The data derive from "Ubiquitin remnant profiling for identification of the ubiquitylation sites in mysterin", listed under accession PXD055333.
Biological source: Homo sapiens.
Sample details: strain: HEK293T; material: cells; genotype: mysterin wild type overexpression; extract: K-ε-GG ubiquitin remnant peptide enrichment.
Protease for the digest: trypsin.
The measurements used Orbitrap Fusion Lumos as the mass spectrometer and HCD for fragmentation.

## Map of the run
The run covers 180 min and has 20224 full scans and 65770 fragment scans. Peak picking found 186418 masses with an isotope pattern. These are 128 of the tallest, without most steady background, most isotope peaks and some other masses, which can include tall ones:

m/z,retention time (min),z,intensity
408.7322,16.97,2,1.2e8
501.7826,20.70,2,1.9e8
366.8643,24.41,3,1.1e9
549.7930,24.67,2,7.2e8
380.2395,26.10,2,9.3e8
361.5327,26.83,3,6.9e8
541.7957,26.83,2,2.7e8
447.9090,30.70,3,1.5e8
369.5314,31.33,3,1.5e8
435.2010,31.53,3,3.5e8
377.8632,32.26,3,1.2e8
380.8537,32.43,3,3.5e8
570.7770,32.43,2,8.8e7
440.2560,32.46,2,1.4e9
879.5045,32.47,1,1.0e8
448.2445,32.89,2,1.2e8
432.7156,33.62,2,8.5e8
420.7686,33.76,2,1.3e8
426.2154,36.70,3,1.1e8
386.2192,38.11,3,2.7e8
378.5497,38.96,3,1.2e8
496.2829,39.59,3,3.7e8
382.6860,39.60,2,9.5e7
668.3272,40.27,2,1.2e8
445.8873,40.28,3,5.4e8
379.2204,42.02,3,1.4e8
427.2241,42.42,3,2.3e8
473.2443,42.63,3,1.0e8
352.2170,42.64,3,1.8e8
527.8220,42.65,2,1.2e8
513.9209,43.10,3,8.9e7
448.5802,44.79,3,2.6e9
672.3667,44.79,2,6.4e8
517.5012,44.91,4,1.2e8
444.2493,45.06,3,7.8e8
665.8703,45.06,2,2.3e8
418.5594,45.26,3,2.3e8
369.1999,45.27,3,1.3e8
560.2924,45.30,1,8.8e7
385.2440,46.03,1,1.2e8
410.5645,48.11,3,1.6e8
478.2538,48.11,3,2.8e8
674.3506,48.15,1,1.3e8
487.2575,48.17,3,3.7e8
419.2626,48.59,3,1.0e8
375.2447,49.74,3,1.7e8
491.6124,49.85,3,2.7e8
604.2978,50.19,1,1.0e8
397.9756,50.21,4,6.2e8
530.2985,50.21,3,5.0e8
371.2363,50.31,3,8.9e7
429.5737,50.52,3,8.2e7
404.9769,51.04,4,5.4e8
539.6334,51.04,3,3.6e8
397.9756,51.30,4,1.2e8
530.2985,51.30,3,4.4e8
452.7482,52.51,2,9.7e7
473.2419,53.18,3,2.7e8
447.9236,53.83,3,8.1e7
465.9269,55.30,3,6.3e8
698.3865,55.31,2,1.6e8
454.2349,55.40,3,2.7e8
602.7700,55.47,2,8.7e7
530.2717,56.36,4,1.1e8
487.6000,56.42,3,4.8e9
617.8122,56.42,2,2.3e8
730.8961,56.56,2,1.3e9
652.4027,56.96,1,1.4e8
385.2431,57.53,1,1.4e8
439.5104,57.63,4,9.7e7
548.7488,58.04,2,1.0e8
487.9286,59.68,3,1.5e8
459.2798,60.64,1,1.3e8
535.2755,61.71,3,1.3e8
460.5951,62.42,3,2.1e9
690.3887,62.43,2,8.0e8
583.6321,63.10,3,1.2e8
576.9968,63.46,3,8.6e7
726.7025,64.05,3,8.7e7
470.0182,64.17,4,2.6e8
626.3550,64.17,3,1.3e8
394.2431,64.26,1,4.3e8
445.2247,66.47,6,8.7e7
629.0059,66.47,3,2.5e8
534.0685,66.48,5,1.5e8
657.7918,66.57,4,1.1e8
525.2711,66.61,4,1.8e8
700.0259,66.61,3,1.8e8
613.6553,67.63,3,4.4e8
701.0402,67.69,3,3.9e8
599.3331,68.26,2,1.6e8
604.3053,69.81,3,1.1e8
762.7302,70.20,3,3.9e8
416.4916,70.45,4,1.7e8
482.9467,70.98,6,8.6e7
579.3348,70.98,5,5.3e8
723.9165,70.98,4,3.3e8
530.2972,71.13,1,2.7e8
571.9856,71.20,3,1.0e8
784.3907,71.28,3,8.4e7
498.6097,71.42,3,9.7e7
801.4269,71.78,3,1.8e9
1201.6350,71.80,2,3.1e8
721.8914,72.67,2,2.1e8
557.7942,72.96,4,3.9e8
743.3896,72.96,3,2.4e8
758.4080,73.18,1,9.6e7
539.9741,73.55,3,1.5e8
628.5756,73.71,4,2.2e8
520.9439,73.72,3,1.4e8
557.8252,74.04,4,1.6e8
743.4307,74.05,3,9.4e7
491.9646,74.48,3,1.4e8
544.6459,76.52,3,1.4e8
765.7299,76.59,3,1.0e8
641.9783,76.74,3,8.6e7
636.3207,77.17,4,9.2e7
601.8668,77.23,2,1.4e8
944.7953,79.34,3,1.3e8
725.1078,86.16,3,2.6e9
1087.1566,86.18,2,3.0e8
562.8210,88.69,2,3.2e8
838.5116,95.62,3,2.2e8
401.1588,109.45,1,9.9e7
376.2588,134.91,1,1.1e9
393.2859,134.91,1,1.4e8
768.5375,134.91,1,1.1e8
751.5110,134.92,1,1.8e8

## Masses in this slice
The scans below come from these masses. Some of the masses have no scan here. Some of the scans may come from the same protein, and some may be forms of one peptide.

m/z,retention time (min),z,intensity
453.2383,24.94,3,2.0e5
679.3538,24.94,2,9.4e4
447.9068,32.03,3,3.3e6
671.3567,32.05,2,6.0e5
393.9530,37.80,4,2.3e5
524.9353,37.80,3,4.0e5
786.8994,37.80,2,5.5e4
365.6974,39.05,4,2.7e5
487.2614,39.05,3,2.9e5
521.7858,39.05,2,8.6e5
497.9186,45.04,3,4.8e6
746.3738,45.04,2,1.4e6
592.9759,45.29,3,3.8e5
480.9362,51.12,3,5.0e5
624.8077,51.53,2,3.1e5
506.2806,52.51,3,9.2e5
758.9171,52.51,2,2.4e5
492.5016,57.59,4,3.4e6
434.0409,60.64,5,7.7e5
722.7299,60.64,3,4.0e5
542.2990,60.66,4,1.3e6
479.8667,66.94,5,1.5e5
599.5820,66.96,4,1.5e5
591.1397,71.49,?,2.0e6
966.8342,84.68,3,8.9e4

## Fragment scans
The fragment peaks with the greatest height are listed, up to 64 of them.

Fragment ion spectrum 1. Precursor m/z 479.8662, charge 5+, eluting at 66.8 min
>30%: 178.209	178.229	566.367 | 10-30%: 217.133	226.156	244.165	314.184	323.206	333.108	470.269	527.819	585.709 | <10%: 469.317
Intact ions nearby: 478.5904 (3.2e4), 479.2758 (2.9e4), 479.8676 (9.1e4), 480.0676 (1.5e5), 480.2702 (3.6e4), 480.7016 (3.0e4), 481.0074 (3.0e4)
Interpretation: K(gg)VEDAKIAILTC(cam)PFEPPKPK, toss-up, 40% / KVEDAK(gg)IAILTC(cam)PFEPPKPK, long shot, 20%
Too few site-determining ions to place the modification firmly.
Fragment matches (first sequence): 226.16 y2-H2O; 244.17 y2; 323.21 internal-PPK; 469.32 y4; 470.27 y8++; 566.37 y5

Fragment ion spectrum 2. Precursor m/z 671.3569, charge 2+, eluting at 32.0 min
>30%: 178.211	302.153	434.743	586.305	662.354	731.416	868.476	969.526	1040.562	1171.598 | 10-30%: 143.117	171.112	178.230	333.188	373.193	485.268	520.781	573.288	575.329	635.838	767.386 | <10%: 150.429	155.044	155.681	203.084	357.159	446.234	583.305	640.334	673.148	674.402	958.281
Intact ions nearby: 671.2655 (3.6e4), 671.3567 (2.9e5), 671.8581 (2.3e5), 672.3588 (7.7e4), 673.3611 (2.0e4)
Interpretation: AVMATHGVK(gg)GTR, near certain, 99%
Fragment matches: 143.12 a2; 171.11 b2; 203.08 internal-MA; 302.15 b3; 333.19 y3; 373.19 b4; 434.74 y7++; 485.27 y8++; 520.78 y9++; 575.33 y4; 586.31 y10++; 635.84 y11++; 662.35 precursor-H2O++; 674.40 y5; 731.42 y6; 767.39 b8; 868.48 y7; 969.53 y8; 1040.56 y9; 1171.60 y10

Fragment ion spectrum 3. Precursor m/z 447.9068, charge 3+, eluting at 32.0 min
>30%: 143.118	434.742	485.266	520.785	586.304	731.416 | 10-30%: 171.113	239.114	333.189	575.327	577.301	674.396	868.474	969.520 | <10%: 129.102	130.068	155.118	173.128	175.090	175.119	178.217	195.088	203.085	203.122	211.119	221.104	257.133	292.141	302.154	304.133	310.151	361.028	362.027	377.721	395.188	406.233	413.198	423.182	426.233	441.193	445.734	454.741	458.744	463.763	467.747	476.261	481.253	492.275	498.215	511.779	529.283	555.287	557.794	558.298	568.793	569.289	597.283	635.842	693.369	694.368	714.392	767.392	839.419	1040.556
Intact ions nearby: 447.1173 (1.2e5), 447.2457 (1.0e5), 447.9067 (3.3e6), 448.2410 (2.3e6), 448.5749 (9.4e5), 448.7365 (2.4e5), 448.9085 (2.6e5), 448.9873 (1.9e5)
The same neutral mass as scan 2, at another charge and at about the same time. Shared peaks include that scan's y7, y7++, y8, y8++, y9, y9++, y10++ and y11++.
Interpretation: AVMATHGVK(gg)GTR, near certain, 99%
Fragment matches: 143.12 a2; 171.11 b2; 175.09 internal-MA-CO; 175.12 y1; 195.09 internal-HG; 203.09 internal-MA; 211.12 internal-TH-CO; 221.10 internal-TH-H2O; 239.11 internal-TH; 292.14 internal-ATH-H2O; 302.15 b3; 304.13 internal-MAT; 310.15 internal-ATH; 333.19 y3; 426.23 y7-NH3++; 434.74 y7++; 441.19 internal-MATH; 476.26 y8-H2O++; 485.27 y8++; 511.78 y9-H2O++; 520.79 y9++; 558.30 y4-NH3; 575.33 y4; 577.30 y10-H2O++; 586.30 y10++; 635.84 y11++; 674.40 y5; 714.39 y6-NH3; 731.42 y6; 767.39 b8; 868.47 y7; 969.52 y8; 1040.56 y9

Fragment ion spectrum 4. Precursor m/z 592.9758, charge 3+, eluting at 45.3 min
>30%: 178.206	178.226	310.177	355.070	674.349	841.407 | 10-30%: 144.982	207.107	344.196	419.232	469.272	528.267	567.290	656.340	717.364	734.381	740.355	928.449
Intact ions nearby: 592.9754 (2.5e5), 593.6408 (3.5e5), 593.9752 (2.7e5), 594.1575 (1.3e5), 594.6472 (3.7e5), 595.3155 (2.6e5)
Interpretation: TK(gg)HKLDVTSVEDYK, very likely, 85% / TKHK(gg)LDVTSVEDYK, long shot, 5%
Too few site-determining ions to place the modification firmly.
Fragment matches (first sequence): 310.18 y2; 344.20 b2; 419.23 b6++; 717.36 y12++; 734.38 b12++; 740.36 y6; 841.41 y7

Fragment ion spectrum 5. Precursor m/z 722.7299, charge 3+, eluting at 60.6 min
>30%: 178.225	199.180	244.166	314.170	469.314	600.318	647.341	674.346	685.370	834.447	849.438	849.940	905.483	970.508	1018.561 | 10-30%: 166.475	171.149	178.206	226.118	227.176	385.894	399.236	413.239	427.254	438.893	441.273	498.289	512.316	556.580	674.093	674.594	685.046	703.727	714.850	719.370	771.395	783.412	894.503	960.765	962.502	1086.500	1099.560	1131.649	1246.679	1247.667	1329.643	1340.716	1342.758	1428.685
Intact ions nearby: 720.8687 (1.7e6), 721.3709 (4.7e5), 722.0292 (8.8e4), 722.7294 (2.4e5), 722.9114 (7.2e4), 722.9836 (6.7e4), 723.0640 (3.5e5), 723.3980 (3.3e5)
Interpretation: LIK(gg)GVIVDKDFSHPQMPK, near certain, 99%
Fragment matches: 199.18 a2; 227.18 b2; 244.17 y2; 399.24 internal-K(gg)GV; 427.25 internal-VIVD; 469.31 b3; 512.32 internal-IK(gg)GV; 600.32 y5; 647.34 y16+++; 714.85 y12++; 771.40 y13++; 849.44 y15++; 849.94 y15++ iso1; 970.51 y16++; 1086.50 y9; 1342.76 b11; 1428.69 y12

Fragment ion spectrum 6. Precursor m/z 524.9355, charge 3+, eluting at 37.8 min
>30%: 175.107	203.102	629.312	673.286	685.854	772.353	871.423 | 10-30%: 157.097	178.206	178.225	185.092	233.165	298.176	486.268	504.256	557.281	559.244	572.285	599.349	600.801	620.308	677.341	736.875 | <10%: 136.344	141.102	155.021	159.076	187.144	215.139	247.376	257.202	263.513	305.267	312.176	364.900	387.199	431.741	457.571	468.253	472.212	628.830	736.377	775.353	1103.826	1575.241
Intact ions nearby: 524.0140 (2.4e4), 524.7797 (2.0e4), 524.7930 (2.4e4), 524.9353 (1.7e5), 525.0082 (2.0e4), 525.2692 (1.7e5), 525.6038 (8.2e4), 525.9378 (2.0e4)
Interpretation: TTLGSK(gg)VVNSC(cam)HR, near certain, 99%
Fragment matches: 175.11 a2; 185.09 b2-H2O; 187.14 internal-TL-CO; 203.10 b2; 215.14 internal-TL; 298.18 b3-H2O; 312.18 y2; 387.20 internal-GSK(gg); 457.57 y11+++; 472.21 y3; 486.27 internal-GSK(gg)V; 557.28 y8++; 559.24 y4; 600.80 y9++; 620.31 y10-H2O++; 629.31 y10++; 673.29 y5; 677.34 y11-NH3++; 685.85 y11++; 736.38 y12++; 736.88 y12++ iso1; 772.35 y6; 871.42 y7

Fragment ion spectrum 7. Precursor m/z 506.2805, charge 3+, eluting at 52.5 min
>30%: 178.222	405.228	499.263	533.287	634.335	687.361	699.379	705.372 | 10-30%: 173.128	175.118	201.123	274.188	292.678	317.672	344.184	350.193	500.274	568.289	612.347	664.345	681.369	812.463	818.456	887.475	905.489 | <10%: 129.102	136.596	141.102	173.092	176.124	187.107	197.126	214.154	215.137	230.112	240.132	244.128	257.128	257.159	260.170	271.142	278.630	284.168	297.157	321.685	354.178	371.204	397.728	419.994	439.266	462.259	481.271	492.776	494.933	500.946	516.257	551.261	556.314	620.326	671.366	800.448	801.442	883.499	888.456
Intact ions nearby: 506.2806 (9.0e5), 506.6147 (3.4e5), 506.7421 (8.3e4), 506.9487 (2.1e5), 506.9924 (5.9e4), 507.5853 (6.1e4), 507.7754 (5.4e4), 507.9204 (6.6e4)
Interpretation: K(gg)QQISLATQMVR, near certain, 99%
Fragment matches: 173.09 internal-AT; 173.13 internal-IS-CO; 175.12 y1; 201.12 internal-IS; 230.11 internal-TQ; 257.16 y2-NH3; 274.19 y2; 317.67 y5++; 344.18 y6-H2O++; 350.19 b5++; 354.18 b2-NH3; 371.20 b2; 397.73 b6-H2O++; 405.23 y3; 492.78 b8++; 499.26 b3; 500.27 precursor-H2O+++; 516.26 y4-NH3; 533.29 y4; 612.35 b4; 634.34 y5; 681.37 b5-H2O; 687.36 y6-H2O; 699.38 b5; 705.37 y6; 800.45 y7-H2O; 812.46 b6; 818.46 y7; 883.50 b7; 887.48 y8-H2O; 888.46 y8-NH3; 905.49 y8

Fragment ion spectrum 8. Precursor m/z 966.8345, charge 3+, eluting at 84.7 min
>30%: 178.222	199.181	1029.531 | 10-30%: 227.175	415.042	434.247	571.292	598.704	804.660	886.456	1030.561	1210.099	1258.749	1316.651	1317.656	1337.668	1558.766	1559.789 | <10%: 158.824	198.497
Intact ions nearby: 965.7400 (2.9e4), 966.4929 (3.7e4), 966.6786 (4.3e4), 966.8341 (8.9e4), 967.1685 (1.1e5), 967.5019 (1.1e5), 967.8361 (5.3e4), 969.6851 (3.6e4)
Interpretation: LLEAGSSLDIQNVK(gg)GETPLDMALQNK, toss-up, 60%
Fragment matches: 199.18 a2; 227.18 b2; 886.46 b9; 1029.53 y9; 1316.65 y12; 1317.66 y12 iso1; 1558.77 y13

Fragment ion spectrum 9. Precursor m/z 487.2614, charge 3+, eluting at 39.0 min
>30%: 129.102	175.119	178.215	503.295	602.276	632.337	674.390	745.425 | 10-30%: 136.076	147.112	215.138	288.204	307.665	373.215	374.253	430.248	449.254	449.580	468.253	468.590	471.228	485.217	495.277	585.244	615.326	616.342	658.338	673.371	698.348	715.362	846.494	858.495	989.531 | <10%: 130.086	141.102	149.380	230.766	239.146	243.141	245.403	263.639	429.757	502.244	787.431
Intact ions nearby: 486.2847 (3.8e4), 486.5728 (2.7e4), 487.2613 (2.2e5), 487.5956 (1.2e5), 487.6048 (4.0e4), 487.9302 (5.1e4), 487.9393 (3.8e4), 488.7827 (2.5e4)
Interpretation: GGNK(gg)MIIEEAKR, near certain, 99%
Fragment matches: 175.12 y1; 243.14 y4-H2O++; 307.67 y5-H2O++; 373.22 y6++; 374.25 y3; 429.76 y7++; 468.25 y11+++; 468.59 y11+++ iso1; 471.23 b4; 495.28 y8++; 503.30 y4; 585.24 b5-NH3; 602.28 b5; 616.34 y9++; 632.34 y5; 673.37 y10++; 715.36 b6; 745.43 y6; 858.50 y7; 989.53 y8

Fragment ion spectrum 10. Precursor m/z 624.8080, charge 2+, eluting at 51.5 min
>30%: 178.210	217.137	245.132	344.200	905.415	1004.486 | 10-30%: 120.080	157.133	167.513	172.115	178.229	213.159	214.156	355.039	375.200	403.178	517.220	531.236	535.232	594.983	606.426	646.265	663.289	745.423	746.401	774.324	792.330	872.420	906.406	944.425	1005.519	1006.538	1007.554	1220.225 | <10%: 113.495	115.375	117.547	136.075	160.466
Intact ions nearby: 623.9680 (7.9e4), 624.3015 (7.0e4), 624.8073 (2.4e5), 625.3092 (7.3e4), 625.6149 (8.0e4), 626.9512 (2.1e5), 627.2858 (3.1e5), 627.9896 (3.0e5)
Interpretation: MLVIEQC(cam)K(gg)N, near certain, 99%
Fragment matches: 213.16 internal-LV; 217.14 a2; 245.13 b2; 344.20 b3; 375.20 y2; 403.18 internal-C(cam)K(gg); 517.22 y3-H2O; 531.24 internal-QC(cam)K(gg); 535.23 y3; 646.27 y4-NH3; 663.29 y4; 774.32 y5-H2O; 792.33 y5; 905.42 y6; 1004.49 y7

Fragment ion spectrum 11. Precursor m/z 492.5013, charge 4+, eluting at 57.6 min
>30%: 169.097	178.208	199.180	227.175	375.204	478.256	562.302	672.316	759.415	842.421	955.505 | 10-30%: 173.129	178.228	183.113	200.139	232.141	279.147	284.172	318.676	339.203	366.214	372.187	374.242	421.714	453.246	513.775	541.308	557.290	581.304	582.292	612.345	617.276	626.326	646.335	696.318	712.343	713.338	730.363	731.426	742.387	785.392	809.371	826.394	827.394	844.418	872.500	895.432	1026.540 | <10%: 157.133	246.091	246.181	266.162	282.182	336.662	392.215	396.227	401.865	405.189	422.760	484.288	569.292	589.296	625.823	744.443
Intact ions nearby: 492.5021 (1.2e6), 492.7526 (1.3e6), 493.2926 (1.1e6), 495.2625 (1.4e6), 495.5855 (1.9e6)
Interpretation: QVK(gg)EMNPALGIDC(cam)LHK, near certain, 99%
Fragment matches: 169.10 internal-PA; 200.14 a2; 246.09 internal-MN; 266.16 y2-H2O; 279.15 y4++; 282.18 internal-PAL; 284.17 y2; 336.66 y5++; 339.20 internal-PALG; 372.19 internal-K(gg)E; 375.20 y10+++; 396.23 internal-NPAL; 421.71 y7++; 453.25 b3-NH3; 478.26 y8++; 513.78 y9++; 557.29 y4; 562.30 y10++; 581.30 b4-H2O; 582.29 b4-NH3; 617.28 internal-K(gg)EMN; 672.32 y5; 712.34 b5-H2O; 713.34 b5-NH3; 730.36 b5; 785.39 y6; 826.39 b6-H2O; 827.39 b6-H2O iso1; 842.42 y7; 955.51 y8; 1026.54 y9

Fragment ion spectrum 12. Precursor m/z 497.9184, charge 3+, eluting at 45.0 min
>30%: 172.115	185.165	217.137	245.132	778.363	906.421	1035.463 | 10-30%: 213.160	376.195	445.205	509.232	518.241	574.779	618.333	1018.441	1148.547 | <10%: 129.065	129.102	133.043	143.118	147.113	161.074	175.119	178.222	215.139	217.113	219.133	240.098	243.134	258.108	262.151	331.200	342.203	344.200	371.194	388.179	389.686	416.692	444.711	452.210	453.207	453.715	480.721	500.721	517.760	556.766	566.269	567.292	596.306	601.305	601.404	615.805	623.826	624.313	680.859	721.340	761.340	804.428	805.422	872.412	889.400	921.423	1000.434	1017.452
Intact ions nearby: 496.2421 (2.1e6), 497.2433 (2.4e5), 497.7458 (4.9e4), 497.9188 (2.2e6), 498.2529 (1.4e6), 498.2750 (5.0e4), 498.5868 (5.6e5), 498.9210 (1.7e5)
Relative to scan 10, this peptide measures about 243.13 Da heavier. Recurring here: that scan's b2 and b3. Moved by the same mass: that scan's y2 to 618.33 (y4 here), y3 to 778.36 (y5 here), y4 to 906.42 (y6 here), y5 to 1035.46 (y7 here), y6 to 1148.55 (y8 here).
Interpretation: MLVIEQC(cam)K(gg)NSR, near certain, 99%
Fragment matches: 133.04 imm. C(cam); 175.12 y1; 185.17 internal-LV-CO; 213.16 internal-LV; 215.14 internal-IE-CO; 217.14 a2; 240.10 internal-EQ-H2O; 243.13 internal-IE; 245.13 b2; 258.11 internal-EQ; 262.15 y2; 342.20 internal-VIE; 344.20 b3; 371.19 internal-IEQ; 376.20 y3; 389.69 y5++; 444.71 y6-H2O++; 445.21 y6-NH3++; 453.72 y6++; 509.23 y7-H2O++; 518.24 y7++; 566.27 y8-NH3++; 574.78 y8++; 601.31 y4-NH3; 615.81 b9++; 618.33 y4; 624.31 y9++; 680.86 y10++; 761.34 y5-NH3; 778.36 y5; 889.40 y6-NH3; 906.42 y6; 1017.45 y7-H2O; 1018.44 y7-NH3; 1035.46 y7; 1148.55 y8

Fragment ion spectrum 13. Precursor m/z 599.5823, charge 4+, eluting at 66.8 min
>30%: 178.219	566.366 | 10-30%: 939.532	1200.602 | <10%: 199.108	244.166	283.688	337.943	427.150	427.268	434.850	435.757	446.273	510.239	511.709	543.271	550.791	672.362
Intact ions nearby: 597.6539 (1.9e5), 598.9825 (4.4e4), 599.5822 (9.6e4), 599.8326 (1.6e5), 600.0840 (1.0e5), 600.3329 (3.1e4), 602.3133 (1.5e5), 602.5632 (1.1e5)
Interpretation: K(gg)VEDAKIAILTC(cam)PFEPPKPK, long shot, 35% / KVEDAK(gg)IAILTC(cam)PFEPPKPK, long shot, 25%
Too few site-determining ions to place the modification firmly.
Fragment matches (first sequence): 244.17 y2; 283.69 y5++; 566.37 y5; 939.53 y8; 1200.60 y10

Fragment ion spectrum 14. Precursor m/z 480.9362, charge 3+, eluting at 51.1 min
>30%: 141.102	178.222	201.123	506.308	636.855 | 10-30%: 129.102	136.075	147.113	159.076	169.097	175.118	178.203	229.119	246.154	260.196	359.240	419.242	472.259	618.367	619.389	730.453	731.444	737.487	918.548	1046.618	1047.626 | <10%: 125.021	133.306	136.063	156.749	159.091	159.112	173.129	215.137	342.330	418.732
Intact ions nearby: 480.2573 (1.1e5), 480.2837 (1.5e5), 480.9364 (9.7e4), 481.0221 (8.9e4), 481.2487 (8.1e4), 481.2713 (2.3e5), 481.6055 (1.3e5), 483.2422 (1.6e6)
Interpretation: APPEQGK(gg)IFIAR, near certain, 99%
Fragment matches: 141.10 a2; 169.10 b2; 175.12 y1; 246.15 y2; 359.24 y3; 506.31 y4; 619.39 y5; 636.86 y10++; 918.55 y7; 1046.62 y8; 1047.63 y8 iso1

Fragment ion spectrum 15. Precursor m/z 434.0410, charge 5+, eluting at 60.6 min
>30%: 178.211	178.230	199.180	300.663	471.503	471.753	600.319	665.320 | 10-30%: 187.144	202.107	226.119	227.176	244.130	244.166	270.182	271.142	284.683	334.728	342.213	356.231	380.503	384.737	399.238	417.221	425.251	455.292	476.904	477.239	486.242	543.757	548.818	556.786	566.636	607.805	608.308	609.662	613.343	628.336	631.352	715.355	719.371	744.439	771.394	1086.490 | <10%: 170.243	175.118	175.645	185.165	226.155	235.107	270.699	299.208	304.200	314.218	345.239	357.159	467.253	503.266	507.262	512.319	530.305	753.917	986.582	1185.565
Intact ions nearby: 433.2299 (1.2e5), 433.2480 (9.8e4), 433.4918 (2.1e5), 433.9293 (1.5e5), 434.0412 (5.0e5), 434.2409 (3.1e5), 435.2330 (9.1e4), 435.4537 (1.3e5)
Same neutral mass as scan 5, in a different charge state and at about the same time. Recurring here: that scan's b2, y2, y5 and y13++.
Interpretation: LIK(gg)GVIVDKDFSHPQMPK, near certain, 99%
Fragment matches: 199.18 a2; 226.16 b3-H2O++; 227.18 b2; 244.17 y2; 270.18 internal-GVI; 300.66 y5++; 304.20 b5-H2O++; 357.16 internal-PQM; 399.24 b10+++; 476.90 y12+++; 477.24 y8-H2O++; 486.24 y8++; 503.27 y4; 512.32 internal-IK(gg)GV; 543.76 y9++; 600.32 y5; 607.81 y10++; 608.31 y10++ iso1; 665.32 y11++; 771.39 y13++

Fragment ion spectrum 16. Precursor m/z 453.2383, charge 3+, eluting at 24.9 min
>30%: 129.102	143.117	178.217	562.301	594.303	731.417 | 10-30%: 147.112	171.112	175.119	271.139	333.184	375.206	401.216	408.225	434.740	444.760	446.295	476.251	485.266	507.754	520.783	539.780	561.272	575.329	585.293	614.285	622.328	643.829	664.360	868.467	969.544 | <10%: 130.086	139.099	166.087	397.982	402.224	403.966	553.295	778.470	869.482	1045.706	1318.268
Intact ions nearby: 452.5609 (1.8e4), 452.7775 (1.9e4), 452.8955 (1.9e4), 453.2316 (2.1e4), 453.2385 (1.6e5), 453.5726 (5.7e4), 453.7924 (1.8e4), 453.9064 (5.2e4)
Compared with scan 2, the neutral mass is about 15.99 Da heavier. Recurring here: that scan's b2, y3, y4, y6, y7, y7++, y8++ and y9++. Moved by the same mass, divided by the ion's charge: scan 2's y10++ to 594.30, y11++ to 643.83.
Interpretation: AVM(ox)ATHGVK(gg)GTR, near certain, 99%
Fragment matches: 143.12 a2; 171.11 b2; 175.12 y1; 333.18 y3; 401.22 internal-K(gg)GT; 434.74 y7++; 476.25 y8-H2O++; 485.27 y8++; 520.78 y9++; 562.30 y10-CH4SO++; 575.33 y4; 585.29 y10-H2O++; 594.30 y10++; 643.83 y11++; 731.42 y6; 868.47 y7

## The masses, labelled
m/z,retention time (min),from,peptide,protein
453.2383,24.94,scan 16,AVM(ox)ATHGVK(gg)GTR,POLR3A
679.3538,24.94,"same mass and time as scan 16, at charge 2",AVM(ox)ATHGVK(gg)GTR,POLR3A
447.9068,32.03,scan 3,AVMATHGVK(gg)GTR,POLR3A
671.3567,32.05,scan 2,AVMATHGVK(gg)GTR,POLR3A
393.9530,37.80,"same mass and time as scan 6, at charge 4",TTLGSK(gg)VVNSC(cam)HR,CCT5
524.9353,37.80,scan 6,TTLGSK(gg)VVNSC(cam)HR,CCT5
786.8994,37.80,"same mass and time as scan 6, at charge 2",TTLGSK(gg)VVNSC(cam)HR,CCT5
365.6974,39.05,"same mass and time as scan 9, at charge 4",GGNK(gg)MIIEEAKR,CCT5
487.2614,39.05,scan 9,GGNK(gg)MIIEEAKR,CCT5
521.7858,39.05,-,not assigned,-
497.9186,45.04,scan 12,MLVIEQC(cam)K(gg)NSR,CCT5
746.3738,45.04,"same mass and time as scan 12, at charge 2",MLVIEQC(cam)K(gg)NSR,CCT5
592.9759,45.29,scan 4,TK(gg)HKLDVTSVEDYK (site uncertain),CCT5
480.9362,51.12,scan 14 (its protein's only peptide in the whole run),APPEQGK(gg)IFIAR,SOAT1 (rests on one peptide)
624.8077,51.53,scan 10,MLVIEQC(cam)K(gg)N,CCT5
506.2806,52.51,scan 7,K(gg)QQISLATQMVR,CCT5
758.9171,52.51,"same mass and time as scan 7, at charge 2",K(gg)QQISLATQMVR,CCT5
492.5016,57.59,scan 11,QVK(gg)EMNPALGIDC(cam)LHK,CCT5
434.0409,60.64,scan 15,LIK(gg)GVIVDKDFSHPQMPK,CCT5
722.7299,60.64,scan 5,LIK(gg)GVIVDKDFSHPQMPK,CCT5
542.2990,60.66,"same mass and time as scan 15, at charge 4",LIK(gg)GVIVDKDFSHPQMPK,CCT5
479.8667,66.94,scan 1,K(gg)VEDAKIAILTC(cam)PFEPPKPK (only a guess),"CCT5, if the peptide is right"
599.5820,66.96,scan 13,K(gg)VEDAKIAILTC(cam)PFEPPKPK (only a guess),"CCT5, if the peptide is right"
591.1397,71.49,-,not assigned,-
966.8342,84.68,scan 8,LLEAGSSLDIQNVK(gg)GETPLDMALQNK (uncertain),"ZDHHC13, if the peptide is right"

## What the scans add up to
- Scans 4, 5, 6, 7, 9, 10, 11, 12 and 15: 8 peptides of T-complex protein 1 subunit epsilon (CCT5, P48643). These scans cover residues 171-183, 224-241, 262-275, 371-381, 389-400, 481-496 and 514-525 of its 541 residues. Scans 1 and 13 may belong here too.